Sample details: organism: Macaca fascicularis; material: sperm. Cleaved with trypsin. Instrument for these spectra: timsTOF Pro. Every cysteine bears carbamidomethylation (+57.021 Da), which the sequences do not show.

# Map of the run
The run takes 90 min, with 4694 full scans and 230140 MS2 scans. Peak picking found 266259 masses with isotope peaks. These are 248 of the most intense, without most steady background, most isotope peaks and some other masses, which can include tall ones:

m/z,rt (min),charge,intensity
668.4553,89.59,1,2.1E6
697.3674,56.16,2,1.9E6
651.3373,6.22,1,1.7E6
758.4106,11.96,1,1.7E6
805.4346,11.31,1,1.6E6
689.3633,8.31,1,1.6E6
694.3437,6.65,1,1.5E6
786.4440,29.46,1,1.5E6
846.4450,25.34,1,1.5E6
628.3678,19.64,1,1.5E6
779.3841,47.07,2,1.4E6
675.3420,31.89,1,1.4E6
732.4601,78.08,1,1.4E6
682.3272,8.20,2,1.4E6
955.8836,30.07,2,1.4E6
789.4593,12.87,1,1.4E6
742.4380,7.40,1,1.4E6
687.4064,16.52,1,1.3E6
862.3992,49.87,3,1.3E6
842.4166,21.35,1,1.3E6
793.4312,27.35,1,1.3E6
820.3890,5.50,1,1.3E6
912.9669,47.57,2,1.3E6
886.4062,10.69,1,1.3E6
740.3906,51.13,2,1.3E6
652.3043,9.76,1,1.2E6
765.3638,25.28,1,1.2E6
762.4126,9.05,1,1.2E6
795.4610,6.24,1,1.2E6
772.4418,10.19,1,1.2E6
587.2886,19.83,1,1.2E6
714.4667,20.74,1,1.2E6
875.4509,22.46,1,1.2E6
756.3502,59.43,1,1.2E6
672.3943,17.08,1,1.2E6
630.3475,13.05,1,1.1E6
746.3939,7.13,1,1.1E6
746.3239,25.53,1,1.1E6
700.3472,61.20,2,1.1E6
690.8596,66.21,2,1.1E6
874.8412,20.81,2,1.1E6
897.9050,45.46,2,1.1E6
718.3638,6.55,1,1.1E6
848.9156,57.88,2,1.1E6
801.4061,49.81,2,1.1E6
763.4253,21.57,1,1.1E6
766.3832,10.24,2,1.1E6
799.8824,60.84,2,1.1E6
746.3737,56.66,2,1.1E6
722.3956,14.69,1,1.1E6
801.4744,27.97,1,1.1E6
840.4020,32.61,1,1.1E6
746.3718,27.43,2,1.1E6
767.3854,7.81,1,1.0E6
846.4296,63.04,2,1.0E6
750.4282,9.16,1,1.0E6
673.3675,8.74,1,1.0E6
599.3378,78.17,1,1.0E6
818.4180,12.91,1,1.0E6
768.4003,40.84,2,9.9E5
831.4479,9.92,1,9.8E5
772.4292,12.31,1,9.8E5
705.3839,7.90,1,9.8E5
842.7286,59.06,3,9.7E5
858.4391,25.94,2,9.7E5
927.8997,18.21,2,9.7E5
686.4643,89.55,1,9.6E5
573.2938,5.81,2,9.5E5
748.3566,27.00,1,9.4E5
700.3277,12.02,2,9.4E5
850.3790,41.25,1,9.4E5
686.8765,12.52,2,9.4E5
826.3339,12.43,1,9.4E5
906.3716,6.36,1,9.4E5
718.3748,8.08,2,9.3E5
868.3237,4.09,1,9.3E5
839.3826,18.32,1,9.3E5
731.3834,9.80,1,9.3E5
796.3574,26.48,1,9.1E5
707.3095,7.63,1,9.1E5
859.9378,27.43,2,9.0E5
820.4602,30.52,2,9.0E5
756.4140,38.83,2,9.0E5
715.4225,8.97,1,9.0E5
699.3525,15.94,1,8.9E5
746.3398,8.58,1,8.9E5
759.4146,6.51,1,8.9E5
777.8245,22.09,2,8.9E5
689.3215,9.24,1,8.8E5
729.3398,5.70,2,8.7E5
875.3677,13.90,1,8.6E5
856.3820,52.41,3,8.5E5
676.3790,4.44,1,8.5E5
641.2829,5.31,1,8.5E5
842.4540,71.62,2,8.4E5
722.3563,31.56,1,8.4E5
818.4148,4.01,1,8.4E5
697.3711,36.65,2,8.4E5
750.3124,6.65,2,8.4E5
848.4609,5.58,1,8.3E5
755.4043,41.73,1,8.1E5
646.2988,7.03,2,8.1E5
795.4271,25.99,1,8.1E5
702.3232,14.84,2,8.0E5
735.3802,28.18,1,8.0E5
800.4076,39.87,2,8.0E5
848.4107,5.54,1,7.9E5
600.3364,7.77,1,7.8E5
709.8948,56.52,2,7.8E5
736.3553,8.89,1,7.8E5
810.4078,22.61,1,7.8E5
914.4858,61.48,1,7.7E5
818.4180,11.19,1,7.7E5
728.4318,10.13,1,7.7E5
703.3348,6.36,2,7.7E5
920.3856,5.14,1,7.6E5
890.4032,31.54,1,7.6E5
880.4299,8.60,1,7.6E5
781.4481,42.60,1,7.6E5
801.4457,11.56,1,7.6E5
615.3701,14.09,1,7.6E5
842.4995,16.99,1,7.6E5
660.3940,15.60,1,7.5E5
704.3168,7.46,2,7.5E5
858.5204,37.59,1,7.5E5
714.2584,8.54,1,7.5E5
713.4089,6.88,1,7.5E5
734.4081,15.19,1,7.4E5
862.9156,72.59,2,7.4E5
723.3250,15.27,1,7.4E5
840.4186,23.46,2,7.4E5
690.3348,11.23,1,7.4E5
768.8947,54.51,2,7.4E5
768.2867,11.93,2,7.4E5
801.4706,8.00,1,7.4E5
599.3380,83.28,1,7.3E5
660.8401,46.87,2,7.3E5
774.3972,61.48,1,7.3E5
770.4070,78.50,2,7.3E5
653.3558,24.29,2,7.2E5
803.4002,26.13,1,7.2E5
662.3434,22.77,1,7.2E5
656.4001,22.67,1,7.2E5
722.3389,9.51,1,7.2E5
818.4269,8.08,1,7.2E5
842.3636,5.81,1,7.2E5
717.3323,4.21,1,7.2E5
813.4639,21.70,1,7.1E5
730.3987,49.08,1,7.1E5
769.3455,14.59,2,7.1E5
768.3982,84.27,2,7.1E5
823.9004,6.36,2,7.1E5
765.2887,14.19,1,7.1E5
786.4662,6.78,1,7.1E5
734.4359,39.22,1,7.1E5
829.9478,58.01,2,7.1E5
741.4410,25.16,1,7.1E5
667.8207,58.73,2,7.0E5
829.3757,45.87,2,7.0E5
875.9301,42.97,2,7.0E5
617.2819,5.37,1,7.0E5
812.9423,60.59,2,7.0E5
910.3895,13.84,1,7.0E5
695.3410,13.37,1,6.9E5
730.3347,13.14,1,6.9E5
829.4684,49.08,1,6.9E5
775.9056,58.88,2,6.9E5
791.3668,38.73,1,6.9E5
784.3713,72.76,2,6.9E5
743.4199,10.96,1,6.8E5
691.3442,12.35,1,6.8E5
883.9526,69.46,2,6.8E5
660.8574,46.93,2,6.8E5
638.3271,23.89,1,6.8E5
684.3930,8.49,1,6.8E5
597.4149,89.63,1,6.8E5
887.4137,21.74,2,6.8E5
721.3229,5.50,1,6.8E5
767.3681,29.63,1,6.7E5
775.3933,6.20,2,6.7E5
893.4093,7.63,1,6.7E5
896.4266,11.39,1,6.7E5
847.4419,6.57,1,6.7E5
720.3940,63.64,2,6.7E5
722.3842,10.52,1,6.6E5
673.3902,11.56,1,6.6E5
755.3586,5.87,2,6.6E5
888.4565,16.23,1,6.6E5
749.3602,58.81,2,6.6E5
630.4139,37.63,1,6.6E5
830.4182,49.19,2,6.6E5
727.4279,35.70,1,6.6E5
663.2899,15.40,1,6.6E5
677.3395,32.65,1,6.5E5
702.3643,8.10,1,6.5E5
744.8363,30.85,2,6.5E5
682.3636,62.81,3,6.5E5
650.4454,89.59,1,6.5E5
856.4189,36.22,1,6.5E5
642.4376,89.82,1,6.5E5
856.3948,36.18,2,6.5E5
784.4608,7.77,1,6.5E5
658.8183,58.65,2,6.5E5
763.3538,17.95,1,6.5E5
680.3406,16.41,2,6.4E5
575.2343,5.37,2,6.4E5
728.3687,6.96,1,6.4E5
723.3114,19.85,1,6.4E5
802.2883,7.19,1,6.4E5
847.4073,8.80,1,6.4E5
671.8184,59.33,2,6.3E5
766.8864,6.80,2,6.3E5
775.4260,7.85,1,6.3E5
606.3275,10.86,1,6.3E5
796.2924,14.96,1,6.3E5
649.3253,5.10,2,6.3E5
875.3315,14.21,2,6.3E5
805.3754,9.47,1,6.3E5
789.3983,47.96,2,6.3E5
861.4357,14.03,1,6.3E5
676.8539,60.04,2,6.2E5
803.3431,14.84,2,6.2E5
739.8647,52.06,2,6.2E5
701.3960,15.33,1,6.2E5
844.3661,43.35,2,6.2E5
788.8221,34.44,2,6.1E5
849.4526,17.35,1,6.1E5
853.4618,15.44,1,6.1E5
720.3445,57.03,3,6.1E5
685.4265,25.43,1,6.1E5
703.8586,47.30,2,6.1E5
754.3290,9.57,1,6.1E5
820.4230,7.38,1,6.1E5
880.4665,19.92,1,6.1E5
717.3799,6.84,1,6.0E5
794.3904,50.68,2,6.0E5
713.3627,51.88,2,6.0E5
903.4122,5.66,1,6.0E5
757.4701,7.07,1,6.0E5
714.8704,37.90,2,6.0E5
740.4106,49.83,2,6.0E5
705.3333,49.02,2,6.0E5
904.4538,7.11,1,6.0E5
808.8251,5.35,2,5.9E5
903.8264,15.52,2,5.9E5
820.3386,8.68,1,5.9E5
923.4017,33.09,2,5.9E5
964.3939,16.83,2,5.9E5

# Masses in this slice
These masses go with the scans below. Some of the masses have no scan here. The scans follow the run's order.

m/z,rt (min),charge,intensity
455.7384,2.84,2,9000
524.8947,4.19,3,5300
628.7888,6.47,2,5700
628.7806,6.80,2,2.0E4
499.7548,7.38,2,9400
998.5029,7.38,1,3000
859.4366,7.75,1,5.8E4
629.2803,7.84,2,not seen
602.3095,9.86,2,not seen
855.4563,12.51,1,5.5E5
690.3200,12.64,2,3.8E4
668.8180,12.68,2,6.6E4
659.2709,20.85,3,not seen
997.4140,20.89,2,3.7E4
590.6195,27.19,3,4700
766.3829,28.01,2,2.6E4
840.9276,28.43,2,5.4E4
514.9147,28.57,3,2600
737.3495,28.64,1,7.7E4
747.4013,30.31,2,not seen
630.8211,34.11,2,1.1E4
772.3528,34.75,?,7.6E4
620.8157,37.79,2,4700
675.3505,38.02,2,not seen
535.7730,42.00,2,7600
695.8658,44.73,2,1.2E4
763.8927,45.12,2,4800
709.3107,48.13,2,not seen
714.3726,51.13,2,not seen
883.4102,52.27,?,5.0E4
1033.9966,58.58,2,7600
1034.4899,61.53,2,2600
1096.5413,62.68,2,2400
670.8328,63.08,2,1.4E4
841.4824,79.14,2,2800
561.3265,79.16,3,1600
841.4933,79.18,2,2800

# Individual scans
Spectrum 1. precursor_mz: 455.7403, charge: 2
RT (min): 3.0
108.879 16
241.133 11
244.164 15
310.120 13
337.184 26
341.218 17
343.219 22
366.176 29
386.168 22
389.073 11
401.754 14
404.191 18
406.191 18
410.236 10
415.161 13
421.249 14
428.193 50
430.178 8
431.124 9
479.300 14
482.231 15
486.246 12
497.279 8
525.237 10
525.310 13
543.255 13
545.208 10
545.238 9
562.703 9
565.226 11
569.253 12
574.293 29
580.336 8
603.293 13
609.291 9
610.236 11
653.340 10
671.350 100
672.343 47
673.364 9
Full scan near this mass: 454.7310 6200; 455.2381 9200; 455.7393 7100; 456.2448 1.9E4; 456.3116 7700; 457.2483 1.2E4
Proposed sequence: [Gln->pyro-Glu]-QKPGLCPK, 95%
Annotation: y2 = 244.164 | y3 = 404.191 | y5 = 574.293 | y6 = 671.350 | b3 = 337.184 | int(PGLC) = 428.193

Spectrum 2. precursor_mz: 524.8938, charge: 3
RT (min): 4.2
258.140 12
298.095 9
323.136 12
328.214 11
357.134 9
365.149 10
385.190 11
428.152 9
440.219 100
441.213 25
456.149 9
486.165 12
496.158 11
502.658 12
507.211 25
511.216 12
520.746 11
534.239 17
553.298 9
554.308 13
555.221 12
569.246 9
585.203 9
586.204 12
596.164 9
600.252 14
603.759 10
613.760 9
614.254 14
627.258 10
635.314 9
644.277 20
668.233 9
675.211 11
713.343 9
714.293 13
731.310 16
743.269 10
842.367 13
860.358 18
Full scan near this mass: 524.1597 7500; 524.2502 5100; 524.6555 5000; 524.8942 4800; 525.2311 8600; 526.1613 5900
Proposed sequence: RAPDICESHCAEK, 99%
Annotation: y4 = 507.211 | y5 = 644.277 | y6 = 731.310 | y7 = 860.358 | b4 = 440.219 | b5 = 553.298 | b6 = 713.343 | b7 = 842.367 | b10(2+) = 613.760 | y2-H2O = 258.140 | y5-NH3 = 627.258 | y6-NH3 = 714.293 | int(HC) = 298.095

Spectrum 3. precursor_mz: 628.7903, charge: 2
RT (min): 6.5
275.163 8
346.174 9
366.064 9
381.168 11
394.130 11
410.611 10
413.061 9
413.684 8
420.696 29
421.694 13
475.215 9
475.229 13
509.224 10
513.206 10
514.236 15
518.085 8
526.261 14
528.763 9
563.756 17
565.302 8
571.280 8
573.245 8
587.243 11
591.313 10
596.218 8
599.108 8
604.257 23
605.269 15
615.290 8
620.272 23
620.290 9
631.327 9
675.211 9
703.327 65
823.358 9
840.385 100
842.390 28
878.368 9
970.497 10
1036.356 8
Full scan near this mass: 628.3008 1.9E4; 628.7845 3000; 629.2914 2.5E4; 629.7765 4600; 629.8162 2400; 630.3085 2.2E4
Proposed sequence: DSTIHVEENGR, 99%
Annotation: y3 = 346.174 | y4 = 475.229 | y5 = 604.257 | y6 = 703.327 | y7 = 840.385 | y7(2+) = 420.696 | y10(2+) = 571.280 | y5-NH3 = 587.243 | y7-NH3 = 823.358 | p-NH3(2+) = 620.272

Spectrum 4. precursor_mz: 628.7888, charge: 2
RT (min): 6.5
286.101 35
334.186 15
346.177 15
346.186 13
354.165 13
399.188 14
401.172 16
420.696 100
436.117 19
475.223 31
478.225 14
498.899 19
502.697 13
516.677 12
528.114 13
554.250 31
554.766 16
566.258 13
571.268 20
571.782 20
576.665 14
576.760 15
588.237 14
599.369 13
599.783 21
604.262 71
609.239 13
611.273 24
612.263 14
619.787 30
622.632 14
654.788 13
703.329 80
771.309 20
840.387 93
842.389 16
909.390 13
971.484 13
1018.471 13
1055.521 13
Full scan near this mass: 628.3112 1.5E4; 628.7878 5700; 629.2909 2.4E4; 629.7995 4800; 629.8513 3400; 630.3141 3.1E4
The same precursor as scan 3 and at about the same time. Shared peaks include scan 3's y3, y4, y5, y6, y7 and y7(2+).
Proposed sequence: DSTIHVEENGR, 99%
Annotation: y3 = 346.177 | y4 = 475.223 | y5 = 604.262 | y6 = 703.329 | y7 = 840.387 | y7(2+) = 420.696 | b5 = 554.250 | b3-H2O = 286.101 | b4-H2O = 399.188 | p-H2O(2+) = 619.787

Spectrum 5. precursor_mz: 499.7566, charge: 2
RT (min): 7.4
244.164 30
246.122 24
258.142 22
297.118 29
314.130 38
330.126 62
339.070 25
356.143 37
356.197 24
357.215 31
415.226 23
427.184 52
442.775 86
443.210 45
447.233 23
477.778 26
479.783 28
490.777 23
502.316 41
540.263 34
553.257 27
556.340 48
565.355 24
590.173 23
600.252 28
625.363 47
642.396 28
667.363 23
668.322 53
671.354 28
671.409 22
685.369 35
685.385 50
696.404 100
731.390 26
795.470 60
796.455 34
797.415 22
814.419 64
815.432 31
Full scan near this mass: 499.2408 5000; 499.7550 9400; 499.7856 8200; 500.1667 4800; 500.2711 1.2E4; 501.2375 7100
Proposed sequence: SPEEAIQPK, 98%
Annotation: y2 = 244.164 | y5 = 556.340 | y6 = 685.385 | y7 = 814.419 | b3 = 314.130 | y6-H2O = 667.363 | y7-NH3 = 797.415 | y8-H2O(2+) = 447.233

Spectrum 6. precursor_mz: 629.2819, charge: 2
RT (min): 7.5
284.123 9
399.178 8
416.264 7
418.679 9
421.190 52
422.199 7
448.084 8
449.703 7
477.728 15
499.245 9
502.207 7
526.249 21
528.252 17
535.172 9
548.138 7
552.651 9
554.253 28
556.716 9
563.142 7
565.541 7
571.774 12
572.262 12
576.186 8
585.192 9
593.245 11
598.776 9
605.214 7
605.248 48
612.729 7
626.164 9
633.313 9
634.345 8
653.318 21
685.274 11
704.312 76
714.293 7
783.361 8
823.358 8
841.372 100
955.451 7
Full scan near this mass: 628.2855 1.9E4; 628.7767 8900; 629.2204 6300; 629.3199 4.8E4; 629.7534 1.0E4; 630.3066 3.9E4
Against scan 3, the neutral mass is about 0.98 Da heavier. Moved by the same mass, divided by the ion's charge: that scan's y5 to 605.248, y6 to 704.312, y7 to 841.372, y7(2+) to 421.190, y10(2+) to 571.774.
Proposed sequence: DSTIHVEEN[Deamidated]GR, 70% or something else, 30%
Annotation: y5 = 605.248 | y6 = 704.312 | y7 = 841.372 | y7(2+) = 421.190 | y8(2+) = 477.728 | y9(2+) = 528.252 | y10(2+) = 571.774 | b5 = 554.253 | b6 = 653.318 | y7-H2O = 823.358 | b4-H2O = 399.178

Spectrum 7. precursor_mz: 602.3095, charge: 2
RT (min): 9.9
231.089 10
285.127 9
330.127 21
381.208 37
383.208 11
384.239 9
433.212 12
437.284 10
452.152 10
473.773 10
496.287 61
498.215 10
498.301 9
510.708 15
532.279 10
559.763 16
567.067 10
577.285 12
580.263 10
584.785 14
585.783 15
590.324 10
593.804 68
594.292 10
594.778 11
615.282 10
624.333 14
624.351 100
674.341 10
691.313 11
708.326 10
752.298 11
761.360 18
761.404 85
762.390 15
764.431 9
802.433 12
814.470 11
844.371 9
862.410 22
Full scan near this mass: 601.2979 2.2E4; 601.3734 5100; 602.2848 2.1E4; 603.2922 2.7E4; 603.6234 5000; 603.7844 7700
Proposed sequence: EEALHQLHAR, 98%
Annotation: y3 = 383.208 | y4 = 496.287 | y5 = 624.351 | y6 = 761.404 | y6(2+) = 381.208 | b3 = 330.127 | b5 = 580.263 | b6 = 708.326 | b6-NH3 = 691.313 | p-NH3(2+) = 593.804

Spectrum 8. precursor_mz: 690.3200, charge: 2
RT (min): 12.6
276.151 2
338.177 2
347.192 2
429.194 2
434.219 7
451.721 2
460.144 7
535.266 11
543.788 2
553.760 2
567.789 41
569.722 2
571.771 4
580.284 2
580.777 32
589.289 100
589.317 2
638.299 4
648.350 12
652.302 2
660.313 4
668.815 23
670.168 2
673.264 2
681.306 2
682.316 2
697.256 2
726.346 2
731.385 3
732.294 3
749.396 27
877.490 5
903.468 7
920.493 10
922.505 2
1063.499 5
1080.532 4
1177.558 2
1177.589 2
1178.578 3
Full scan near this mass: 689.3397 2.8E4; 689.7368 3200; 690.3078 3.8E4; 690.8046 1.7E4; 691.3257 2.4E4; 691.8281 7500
Proposed sequence: SDPCK[Carbamyl]TLTSAEK, 90%
Annotation: y2 = 276.151 | y3 = 347.192 | y4 = 434.219 | y5 = 535.266 | y6 = 648.350 | y7 = 749.396 | y8 = 920.493 | y9 = 1080.532 | y10 = 1177.589 | y10(2+) = 589.289 | b4 = 460.144 | b6 = 732.294 | y7-H2O = 731.385 | y8-NH3 = 903.468 | y9-NH3 = 1063.499 | y10-H2O(2+) = 580.284 | y10-NH3(2+) = 580.777 | y11-NH3(2+) = 638.299 | p-H2O(2+) = 681.306

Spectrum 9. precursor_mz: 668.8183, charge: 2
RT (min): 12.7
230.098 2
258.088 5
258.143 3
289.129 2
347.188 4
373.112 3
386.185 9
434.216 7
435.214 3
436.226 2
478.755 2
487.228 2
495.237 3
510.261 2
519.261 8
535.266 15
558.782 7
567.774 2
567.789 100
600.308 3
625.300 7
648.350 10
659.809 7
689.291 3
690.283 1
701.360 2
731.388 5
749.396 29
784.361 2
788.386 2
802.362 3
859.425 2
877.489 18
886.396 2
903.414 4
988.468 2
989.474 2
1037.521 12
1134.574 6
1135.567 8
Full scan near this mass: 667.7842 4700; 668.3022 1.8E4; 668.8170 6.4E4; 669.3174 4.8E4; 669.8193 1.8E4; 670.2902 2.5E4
Relative to scan 8, this peptide measures about 43.00 Da lighter. Recurring here: scan 8's y3, y4, y5, y6 and y7. Moved by the same mass, divided by the ion's charge: that scan's b6 to 689.291, y8 to 877.489, y9 to 1037.521, y10 to 1134.574, y10(2+) to 567.789.
Proposed sequence: SDPCKTLTSAEK, 99%
Annotation: y3 = 347.188 | y4 = 434.216 | y5 = 535.266 | y6 = 648.350 | y7 = 749.396 | y8 = 877.489 | y9 = 1037.521 | y9(2+) = 519.261 | y10 = 1134.574 | y10(2+) = 567.789 | y11(2+) = 625.300 | b6 = 689.291 | b7 = 802.362 | b8 = 903.414 | y2-H2O = 258.143 | y7-H2O = 731.388 | y9-H2O(2+) = 510.261 | y10-H2O(2+) = 558.782 | b7-H2O = 784.361 | p-H2O(2+) = 659.809 | int(PC) = 258.088 | int(CK) = 289.129 | int(DPC) = 373.112 | int(PCKT) = 487.228 | int(PCKTL) = 600.308 | int(PCKTLT) = 701.360

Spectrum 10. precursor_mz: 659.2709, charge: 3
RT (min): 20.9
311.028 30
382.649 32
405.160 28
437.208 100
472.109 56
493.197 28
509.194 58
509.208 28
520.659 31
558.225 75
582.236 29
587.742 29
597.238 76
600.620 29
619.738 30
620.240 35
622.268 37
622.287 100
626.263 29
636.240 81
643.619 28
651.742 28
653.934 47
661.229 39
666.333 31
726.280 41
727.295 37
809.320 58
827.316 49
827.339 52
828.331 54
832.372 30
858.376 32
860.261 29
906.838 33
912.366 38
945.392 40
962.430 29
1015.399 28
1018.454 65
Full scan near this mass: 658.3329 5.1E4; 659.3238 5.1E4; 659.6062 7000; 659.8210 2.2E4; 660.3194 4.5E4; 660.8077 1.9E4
Proposed sequence: HLDACETMGNAT[Dehydrated]AICSDK, 35% or something else, 65%
Annotation: y4 = 509.208 | y5 = 622.287 | y10 = 1018.454 | b4 = 437.208 | b5 = 597.238 | b6 = 726.280 | b7 = 827.339 | b9 = 1015.399 | b7-H2O = 809.320 | b7-H2O(2+) = 405.160 | b17-NH3(2+) = 906.838

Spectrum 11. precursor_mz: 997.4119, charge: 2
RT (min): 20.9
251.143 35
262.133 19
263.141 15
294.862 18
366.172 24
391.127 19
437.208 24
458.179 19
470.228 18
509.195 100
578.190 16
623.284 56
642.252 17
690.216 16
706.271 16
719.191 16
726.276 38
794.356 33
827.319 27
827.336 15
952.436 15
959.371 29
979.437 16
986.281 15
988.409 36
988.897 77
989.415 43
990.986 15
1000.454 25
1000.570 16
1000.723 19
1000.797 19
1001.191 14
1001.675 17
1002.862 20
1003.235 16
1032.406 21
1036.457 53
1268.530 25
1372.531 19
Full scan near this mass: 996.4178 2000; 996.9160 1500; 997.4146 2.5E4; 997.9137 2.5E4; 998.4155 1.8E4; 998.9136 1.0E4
Proposed sequence: HLDACETMGNATAICSDK, 90%
Annotation: y2 = 262.133 | y4 = 509.195 | y7 = 794.356 | y9 = 979.437 | y10 = 1036.457 | b3 = 366.172 | b4 = 437.208 | b6 = 726.276 | b7 = 827.319 | b13 = 1372.531 | b12-H2O(2+) = 642.252 | p-H2O(2+) = 988.409 | p-NH3(2+) = 988.897

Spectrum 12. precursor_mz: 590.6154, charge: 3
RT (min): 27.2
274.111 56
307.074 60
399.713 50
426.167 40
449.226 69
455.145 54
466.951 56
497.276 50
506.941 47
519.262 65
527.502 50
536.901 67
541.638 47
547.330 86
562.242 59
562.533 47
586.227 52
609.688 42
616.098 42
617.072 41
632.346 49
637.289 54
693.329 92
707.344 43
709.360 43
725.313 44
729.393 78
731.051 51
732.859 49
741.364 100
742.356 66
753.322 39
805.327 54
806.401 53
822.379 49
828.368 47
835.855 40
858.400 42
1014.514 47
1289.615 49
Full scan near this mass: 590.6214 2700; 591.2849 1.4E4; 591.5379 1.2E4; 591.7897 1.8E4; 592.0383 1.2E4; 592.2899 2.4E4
Proposed sequence: CKPPLCTN[Ammonia-loss]SPICIAR, 35% or something else, 65%
Annotation: y4 = 519.262 | y5 = 632.346 | y6 = 729.393 | y9 = 1014.514 | y13(2+) = 741.364 | y7-H2O(2+) = 399.713 | y13-NH3(2+) = 732.859

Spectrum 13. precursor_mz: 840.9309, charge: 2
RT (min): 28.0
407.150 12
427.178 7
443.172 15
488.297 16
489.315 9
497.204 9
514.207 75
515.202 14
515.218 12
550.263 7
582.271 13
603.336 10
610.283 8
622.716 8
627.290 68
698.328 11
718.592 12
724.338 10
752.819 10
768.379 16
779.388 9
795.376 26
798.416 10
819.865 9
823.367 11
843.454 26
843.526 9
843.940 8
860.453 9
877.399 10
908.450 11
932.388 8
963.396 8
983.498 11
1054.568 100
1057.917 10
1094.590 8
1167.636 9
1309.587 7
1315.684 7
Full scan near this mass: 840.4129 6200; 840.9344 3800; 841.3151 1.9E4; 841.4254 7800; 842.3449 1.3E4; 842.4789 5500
Proposed sequence: SPEEAIPPKEDDILK, 90%
Annotation: y4 = 488.297 | y5 = 603.336 | y7 = 860.453 | y9 = 1054.568 | y10 = 1167.636 | b4 = 443.172 | b5 = 514.207 | b6 = 627.290 | b7 = 724.338 | int(PEEA) = 427.178 | int(PKEDDI) = 698.328

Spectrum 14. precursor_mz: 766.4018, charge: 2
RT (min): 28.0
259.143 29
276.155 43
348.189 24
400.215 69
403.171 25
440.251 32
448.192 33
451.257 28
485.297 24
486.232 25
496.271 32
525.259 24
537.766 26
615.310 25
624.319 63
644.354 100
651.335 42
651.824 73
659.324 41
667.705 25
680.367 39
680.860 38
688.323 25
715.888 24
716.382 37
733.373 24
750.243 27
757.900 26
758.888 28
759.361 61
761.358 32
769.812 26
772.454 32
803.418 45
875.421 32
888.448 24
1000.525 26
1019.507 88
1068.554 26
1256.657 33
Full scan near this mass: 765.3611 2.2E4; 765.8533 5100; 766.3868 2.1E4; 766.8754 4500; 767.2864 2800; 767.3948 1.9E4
Proposed sequence: TALNISCKPTVAEK, 99%
Annotation: y2 = 276.155 | y6 = 644.354 | y7 = 772.454 | y9 = 1019.507 | y12(2+) = 680.367 | y13(2+) = 715.888 | b4 = 400.215 | b8 = 888.448 | b12 = 1256.657 | y11-NH3(2+) = 615.310 | b5-NH3 = 496.271 | b10-H2O = 1068.554 | p-NH3(2+) = 757.900

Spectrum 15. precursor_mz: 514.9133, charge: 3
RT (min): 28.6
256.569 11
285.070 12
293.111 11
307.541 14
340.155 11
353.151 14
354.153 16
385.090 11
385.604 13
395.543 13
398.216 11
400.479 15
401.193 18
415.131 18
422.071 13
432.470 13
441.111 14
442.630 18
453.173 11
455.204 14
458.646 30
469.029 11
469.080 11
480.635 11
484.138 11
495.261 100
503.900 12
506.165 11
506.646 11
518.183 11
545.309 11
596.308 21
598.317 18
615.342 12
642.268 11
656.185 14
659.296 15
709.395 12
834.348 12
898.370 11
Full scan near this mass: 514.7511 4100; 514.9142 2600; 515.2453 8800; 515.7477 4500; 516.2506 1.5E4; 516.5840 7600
Proposed sequence: LGEEFEEITPGGHK, 90%
Annotation: y4 = 398.216 | y5 = 495.261 | y6 = 596.308 | y7 = 709.395 | b7 = 834.348

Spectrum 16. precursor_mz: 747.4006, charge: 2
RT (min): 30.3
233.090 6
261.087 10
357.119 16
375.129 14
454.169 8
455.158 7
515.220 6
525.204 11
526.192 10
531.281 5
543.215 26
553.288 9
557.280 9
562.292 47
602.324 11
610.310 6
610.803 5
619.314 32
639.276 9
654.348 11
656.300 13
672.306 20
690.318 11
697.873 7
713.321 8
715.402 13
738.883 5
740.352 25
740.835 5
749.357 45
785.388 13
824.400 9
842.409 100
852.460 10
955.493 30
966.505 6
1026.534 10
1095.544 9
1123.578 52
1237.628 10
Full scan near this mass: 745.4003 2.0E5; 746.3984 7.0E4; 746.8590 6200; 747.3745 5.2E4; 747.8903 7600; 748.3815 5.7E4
Proposed sequence: VSLVENHLAGLEGR, 90%
Annotation: y5 = 531.281 | y6 = 602.324 | y7 = 715.402 | y8 = 852.460 | y9 = 966.505 | y10 = 1095.544 | y12(2+) = 654.348 | y13(2+) = 697.873 | p-NH3(2+) = 738.883

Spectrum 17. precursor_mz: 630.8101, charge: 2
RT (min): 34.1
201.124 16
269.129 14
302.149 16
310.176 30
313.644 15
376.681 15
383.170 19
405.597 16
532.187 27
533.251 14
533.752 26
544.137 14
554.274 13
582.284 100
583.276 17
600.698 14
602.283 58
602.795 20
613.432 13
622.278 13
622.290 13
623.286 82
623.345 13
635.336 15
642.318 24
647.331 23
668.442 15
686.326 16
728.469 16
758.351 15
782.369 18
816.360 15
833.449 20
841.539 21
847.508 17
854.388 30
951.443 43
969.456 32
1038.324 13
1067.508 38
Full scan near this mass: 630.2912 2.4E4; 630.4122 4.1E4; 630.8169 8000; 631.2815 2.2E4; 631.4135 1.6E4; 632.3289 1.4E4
Proposed sequence: PPPGGYGPIDYK, 60% or something else, 40%
Annotation: y2 = 310.176 | y5 = 635.336 | y9 = 969.456 | y10(2+) = 533.752 | y11(2+) = 582.284 | b10 = 951.443 | p-NH3(2+) = 622.290

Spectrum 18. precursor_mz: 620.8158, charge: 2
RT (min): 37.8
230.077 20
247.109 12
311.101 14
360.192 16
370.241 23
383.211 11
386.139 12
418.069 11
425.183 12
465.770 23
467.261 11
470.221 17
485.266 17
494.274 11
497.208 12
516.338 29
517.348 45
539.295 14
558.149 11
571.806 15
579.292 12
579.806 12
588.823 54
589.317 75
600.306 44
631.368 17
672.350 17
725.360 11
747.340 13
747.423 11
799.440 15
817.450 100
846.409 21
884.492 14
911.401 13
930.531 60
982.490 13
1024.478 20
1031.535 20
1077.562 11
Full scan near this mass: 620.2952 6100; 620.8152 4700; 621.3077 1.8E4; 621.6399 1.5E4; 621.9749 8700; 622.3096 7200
Proposed sequence: YM[Oxidation]IWDKGLAK, 90%
Annotation: y5 = 516.338 | y6 = 631.368 | y7 = 817.450 | y8 = 930.531 | y8(2+) = 465.770 | y9 = 1077.562 | y9(2+) = 539.295 | b2 = 311.101 | y4-H2O = 370.241 | y7-H2O = 799.440 | b7-CH4SO = 846.409

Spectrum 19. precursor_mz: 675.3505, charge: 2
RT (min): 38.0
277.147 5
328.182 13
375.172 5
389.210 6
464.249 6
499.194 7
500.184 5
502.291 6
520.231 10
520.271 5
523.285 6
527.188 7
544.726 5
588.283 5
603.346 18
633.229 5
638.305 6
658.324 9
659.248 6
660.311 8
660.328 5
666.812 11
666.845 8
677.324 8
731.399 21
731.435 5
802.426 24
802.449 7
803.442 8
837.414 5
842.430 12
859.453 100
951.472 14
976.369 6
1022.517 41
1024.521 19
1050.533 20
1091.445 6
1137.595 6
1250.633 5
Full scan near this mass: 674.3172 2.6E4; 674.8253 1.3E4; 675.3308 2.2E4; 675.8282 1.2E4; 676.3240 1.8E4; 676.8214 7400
Proposed sequence: VDLYGAQTIVDR, 99%
Annotation: y3 = 389.210 | y4 = 502.291 | y5 = 603.346 | y6 = 731.399 | y7 = 802.449 | y8 = 859.453 | y9 = 1022.517 | y11 = 1250.633 | b3 = 328.182 | y8-NH3 = 842.430 | p-NH3(2+) = 666.845

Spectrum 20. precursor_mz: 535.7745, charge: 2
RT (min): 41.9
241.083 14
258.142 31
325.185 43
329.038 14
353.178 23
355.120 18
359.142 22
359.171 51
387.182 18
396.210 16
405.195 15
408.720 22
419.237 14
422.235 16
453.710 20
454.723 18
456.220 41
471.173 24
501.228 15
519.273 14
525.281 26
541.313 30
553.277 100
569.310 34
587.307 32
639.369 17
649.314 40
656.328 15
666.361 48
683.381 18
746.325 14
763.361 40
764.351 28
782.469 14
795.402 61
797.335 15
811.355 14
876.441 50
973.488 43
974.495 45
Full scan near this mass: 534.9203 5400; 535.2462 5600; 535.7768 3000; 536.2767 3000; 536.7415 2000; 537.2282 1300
Proposed sequence: PPINMIEEK, 99%
Annotation: y3 = 405.195 | y5 = 649.314 | y6 = 763.361 | y7 = 876.441 | y8 = 973.488 | b4 = 422.235 | b5 = 553.277 | b6 = 666.361 | b7 = 795.402 | y2-H2O = 258.142 | y3-H2O = 387.182 | y6-NH3 = 746.325 | a5 = 525.281 | int(PIN) = 325.185 | int(INM) = 359.171 | int(PINM) = 456.220 | int(PINMI) = 569.310 | y8 13C = 974.495

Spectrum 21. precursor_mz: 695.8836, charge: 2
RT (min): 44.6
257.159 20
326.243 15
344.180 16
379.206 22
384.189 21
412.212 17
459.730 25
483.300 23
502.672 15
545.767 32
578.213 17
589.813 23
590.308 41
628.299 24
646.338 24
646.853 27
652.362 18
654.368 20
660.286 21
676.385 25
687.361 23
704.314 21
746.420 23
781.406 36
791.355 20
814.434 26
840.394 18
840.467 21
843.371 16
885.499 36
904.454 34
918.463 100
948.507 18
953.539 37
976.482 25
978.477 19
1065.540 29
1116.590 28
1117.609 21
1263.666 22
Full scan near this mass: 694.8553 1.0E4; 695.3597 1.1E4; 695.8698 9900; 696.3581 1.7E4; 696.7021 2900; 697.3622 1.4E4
Proposed sequence: VILFHETLYQK, 99%
Annotation: y5 = 652.362 | y6 = 781.406 | y7 = 918.463 | y7(2+) = 459.730 | y8 = 1065.540 | y9(2+) = 589.813 | b3 = 326.243 | b7 = 840.467 | b8 = 953.539 | b9 = 1116.590 | y2-H2O = 257.159 | p-NH3(2+) = 687.361 | int(ETL) = 344.180

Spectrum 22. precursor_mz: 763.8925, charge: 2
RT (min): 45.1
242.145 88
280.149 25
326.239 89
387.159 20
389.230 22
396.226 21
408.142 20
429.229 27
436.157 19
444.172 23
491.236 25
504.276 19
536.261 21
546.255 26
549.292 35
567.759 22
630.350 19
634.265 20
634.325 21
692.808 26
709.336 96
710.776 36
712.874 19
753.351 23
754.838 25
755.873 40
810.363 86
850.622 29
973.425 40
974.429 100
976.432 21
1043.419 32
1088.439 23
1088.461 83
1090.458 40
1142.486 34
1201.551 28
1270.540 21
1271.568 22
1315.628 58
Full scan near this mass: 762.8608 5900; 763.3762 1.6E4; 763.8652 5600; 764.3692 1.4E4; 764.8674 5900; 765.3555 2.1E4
Proposed sequence: LVLIDYGDQYTAR, 90%
Annotation: y6 = 753.351 | y7 = 810.363 | y8 = 973.425 | y9 = 1088.461 | y10 = 1201.551 | b3 = 326.239

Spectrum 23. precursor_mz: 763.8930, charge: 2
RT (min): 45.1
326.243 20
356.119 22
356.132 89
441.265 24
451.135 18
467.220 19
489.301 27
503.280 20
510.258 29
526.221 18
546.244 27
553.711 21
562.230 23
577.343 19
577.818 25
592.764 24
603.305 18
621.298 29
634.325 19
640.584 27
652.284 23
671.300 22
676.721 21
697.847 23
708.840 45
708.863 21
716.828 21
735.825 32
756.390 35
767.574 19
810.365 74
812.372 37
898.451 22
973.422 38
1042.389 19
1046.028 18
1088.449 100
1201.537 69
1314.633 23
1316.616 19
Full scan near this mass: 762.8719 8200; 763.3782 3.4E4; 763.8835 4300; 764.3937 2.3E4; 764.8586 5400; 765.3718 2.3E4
The same precursor as scan 22 and at about the same time. Shared peaks include scan 22's b3, y7, y8, y9 and y10.
Proposed sequence: LVLIDYGDQYTAR, 99%
Annotation: y4 = 510.258 | y7 = 810.365 | y8 = 973.422 | y9 = 1088.449 | y10 = 1201.537 | y11 = 1314.633 | b3 = 326.243 | y5-NH3 = 621.298 | y10-NH3(2+) = 592.764 | int(VLID) = 441.265

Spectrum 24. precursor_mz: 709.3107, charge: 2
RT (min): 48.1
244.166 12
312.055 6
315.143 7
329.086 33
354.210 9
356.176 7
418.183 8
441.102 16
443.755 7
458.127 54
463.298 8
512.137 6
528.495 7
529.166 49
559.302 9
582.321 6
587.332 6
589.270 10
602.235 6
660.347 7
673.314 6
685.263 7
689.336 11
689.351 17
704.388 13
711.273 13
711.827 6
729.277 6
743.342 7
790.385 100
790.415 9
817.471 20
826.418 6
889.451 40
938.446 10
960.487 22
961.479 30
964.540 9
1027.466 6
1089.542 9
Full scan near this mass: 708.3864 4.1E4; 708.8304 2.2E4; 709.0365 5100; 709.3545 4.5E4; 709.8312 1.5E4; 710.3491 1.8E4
Proposed sequence: CGQ[Ammonia-loss]EAVTMWQPK, 75% or something else, 25%
Annotation: y2 = 244.166 | y5 = 689.351 | y6 = 790.385 | y7 = 889.451 | y8 = 960.487 | y9 = 1089.542 | b3 = 329.086 | b4 = 458.127 | b5 = 529.166 | b7 = 729.277 | y3-H2O = 354.210 | b4-NH3 = 441.102 | b5-NH3 = 512.137 | b7-H2O = 711.273 | int(WQ) = 315.143

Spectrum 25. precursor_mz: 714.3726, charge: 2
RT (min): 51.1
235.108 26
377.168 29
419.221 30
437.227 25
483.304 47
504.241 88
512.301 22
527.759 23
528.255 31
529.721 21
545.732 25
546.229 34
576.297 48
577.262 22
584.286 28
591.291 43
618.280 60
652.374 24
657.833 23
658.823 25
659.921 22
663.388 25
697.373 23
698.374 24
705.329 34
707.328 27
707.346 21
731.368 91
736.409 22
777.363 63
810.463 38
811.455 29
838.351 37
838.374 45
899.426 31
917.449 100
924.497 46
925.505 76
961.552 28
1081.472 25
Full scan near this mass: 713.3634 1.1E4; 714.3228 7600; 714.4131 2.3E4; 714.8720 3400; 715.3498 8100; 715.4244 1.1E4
Proposed sequence: LFLHWINPEMK, 99%
Annotation: y4 = 504.241 | y5 = 618.280 | y6 = 731.368 | y7 = 917.449 | y8(2+) = 527.759 | y9(2+) = 584.286 | y10(2+) = 657.833 | b5 = 697.373 | b6 = 810.463 | b7 = 924.497 | y7-H2O = 899.426 | int(LHW) = 437.227

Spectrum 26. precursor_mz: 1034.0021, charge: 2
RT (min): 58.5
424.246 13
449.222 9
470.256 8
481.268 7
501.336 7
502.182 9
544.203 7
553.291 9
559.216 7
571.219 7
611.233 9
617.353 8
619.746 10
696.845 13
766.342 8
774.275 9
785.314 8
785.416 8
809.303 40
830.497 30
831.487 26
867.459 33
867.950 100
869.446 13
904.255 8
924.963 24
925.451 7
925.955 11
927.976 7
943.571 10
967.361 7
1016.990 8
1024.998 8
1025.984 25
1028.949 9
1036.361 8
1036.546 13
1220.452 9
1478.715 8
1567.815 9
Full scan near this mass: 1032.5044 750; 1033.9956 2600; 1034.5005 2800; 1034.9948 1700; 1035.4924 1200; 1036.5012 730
Proposed sequence: SMDPASGYSNNITIDQILK, 90%
Annotation: y4 = 501.336 | y7 = 830.497 | y8 = 943.571 | y16(2+) = 867.459 | y17(2+) = 924.963 | b8 = 809.303 | b6-H2O = 571.219 | p-H2O(2+) = 1024.998 | int(IDQI) = 470.256

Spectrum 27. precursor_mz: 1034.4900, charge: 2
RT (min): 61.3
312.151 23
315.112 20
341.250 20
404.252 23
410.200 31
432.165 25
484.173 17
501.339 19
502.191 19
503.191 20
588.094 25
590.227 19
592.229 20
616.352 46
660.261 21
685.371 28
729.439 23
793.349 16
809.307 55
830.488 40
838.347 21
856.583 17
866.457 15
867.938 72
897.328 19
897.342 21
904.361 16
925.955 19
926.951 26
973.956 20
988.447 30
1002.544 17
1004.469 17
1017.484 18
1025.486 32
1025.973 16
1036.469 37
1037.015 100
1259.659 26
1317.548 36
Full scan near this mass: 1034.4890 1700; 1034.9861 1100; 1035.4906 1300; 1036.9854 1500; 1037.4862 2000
Against scan 26, this peptide measures about 0.98 Da heavier. Recurring here: scan 26's b8, y4 and y7. Shifted by that mass, divided by the ion's charge: that scan's y16(2+) to 867.938.
Proposed sequence: SMDPASGYSN[Deamidated]NITIDQILK, 50% or SMDPASGYSNN[Deamidated]ITIDQILK, 35% or something else, 15%
Annotation (top candidate): y4 = 501.339 | y5 = 616.352 | y6 = 729.439 | y7 = 830.488 | y11 = 1259.659 | y16(2+) = 867.938 | b5 = 502.191 | b8 = 809.307 | b5-H2O = 484.173 | p-H2O(2+) = 1025.486 | p-NH3(2+) = 1025.973

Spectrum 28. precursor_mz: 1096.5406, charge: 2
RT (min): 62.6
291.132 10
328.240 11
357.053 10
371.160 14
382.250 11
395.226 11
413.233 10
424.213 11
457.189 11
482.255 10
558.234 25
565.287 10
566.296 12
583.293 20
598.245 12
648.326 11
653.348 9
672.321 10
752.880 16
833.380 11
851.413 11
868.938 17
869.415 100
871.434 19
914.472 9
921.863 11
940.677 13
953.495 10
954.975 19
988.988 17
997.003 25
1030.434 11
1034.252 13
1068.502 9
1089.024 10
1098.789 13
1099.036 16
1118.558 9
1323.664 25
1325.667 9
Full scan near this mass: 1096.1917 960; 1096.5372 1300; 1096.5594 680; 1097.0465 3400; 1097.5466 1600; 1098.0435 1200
Proposed sequence: VLAAPGPTDETTGIPTLTSTSY, 60% or something else, 40%
Annotation: y4 = 457.189 | y5 = 558.234 | y8 = 869.415 | b14 = 1323.664 | y8-H2O = 851.413

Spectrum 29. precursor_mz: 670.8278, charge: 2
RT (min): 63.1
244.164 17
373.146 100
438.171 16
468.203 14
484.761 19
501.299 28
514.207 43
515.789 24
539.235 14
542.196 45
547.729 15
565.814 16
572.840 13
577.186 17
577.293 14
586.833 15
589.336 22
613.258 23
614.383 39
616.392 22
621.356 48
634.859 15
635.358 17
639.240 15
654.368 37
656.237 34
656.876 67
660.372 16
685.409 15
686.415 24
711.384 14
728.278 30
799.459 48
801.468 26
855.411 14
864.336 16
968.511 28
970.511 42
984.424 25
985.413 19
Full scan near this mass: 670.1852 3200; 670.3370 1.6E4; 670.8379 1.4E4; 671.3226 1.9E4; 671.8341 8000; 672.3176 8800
Proposed sequence: unknown

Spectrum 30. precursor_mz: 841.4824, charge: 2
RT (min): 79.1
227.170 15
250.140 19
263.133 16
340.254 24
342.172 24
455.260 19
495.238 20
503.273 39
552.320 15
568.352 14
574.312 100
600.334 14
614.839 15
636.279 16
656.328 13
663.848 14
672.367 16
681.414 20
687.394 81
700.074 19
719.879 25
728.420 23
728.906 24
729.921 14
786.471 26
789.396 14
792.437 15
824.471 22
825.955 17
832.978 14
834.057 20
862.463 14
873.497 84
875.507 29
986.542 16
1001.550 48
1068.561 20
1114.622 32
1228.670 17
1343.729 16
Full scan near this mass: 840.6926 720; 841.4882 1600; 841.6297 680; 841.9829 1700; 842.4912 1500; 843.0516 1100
Proposed sequence: LILNNLQSVLADLQK, 99%
Annotation: y4 = 503.273 | y5 = 574.312 | y6 = 687.394 | y7 = 786.471 | y8 = 873.497 | y9 = 1001.550 | y10 = 1114.622 | y11 = 1228.670 | y11(2+) = 614.839 | y13(2+) = 728.420 | b2 = 227.170 | b3 = 340.254 | b5 = 568.352 | b6 = 681.414 | y13-NH3(2+) = 719.879 | b7-NH3 = 792.437 | p-NH3(2+) = 832.978 | int(LNN) = 342.172

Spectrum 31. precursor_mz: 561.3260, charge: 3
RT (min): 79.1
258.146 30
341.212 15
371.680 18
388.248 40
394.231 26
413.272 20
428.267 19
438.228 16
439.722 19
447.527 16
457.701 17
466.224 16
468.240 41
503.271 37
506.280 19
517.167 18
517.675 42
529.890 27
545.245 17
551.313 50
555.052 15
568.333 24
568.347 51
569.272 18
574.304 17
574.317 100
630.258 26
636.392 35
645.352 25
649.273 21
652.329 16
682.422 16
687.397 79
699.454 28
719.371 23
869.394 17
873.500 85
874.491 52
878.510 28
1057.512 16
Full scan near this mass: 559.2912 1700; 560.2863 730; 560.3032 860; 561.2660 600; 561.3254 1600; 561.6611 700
The same neutral mass as scan 30, at another charge and at about the same time. Shared peaks include that scan's b5, y5, y6 and y8.
Proposed sequence: LILNNLQSVLADLQK, 90%
Annotation: y3 = 388.248 | y5 = 574.317 | y6 = 687.397 | y8 = 873.500 | b5 = 568.347 | y2-NH3 = 258.146 | b5-NH3 = 551.313 | b8-H2O = 878.510

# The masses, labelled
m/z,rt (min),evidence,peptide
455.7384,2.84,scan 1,[Gln->pyro-Glu]-QKPGLCPK
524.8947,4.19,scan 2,RAPDICESHCAEK
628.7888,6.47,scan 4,DSTIHVEENGR
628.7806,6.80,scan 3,DSTIHVEENGR
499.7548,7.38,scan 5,SPEEAIQPK
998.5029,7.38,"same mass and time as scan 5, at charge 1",SPEEAIQPK
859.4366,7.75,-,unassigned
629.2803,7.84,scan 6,DSTIHVEEN[Deamidated]GR (uncertain)
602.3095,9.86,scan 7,EEALHQLHAR
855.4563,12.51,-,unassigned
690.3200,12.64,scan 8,SDPCK[Carbamyl]TLTSAEK
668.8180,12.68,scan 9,SDPCKTLTSAEK
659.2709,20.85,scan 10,HLDACETMGNAT[Dehydrated]AICSDK (only a guess)
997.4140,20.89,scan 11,HLDACETMGNATAICSDK
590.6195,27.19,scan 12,CKPPLCTN[Ammonia-loss]SPICIAR (only a guess)
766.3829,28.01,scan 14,TALNISCKPTVAEK
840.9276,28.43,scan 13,SPEEAIPPKEDDILK
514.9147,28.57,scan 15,LGEEFEEITPGGHK
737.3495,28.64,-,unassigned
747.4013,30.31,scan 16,VSLVENHLAGLEGR
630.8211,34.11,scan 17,PPPGGYGPIDYK (uncertain)
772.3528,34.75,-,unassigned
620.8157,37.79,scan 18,YM[Oxidation]IWDKGLAK
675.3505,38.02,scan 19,VDLYGAQTIVDR
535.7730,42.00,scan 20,PPINMIEEK
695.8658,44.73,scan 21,VILFHETLYQK
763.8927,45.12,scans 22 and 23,LVLIDYGDQYTAR
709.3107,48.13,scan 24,CGQ[Ammonia-loss]EAVTMWQPK (uncertain)
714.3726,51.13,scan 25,LFLHWINPEMK
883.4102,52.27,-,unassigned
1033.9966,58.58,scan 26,SMDPASGYSNNITIDQILK
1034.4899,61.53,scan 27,SMDPASGYSN[Deamidated]NITIDQILK (site uncertain)
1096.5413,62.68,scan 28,VLAAPGPTDETTGIPTLTSTSY (uncertain)
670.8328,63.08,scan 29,unassigned
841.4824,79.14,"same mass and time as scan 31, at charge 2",LILNNLQSVLADLQK
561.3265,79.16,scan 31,LILNNLQSVLADLQK
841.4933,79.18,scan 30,LILNNLQSVLADLQK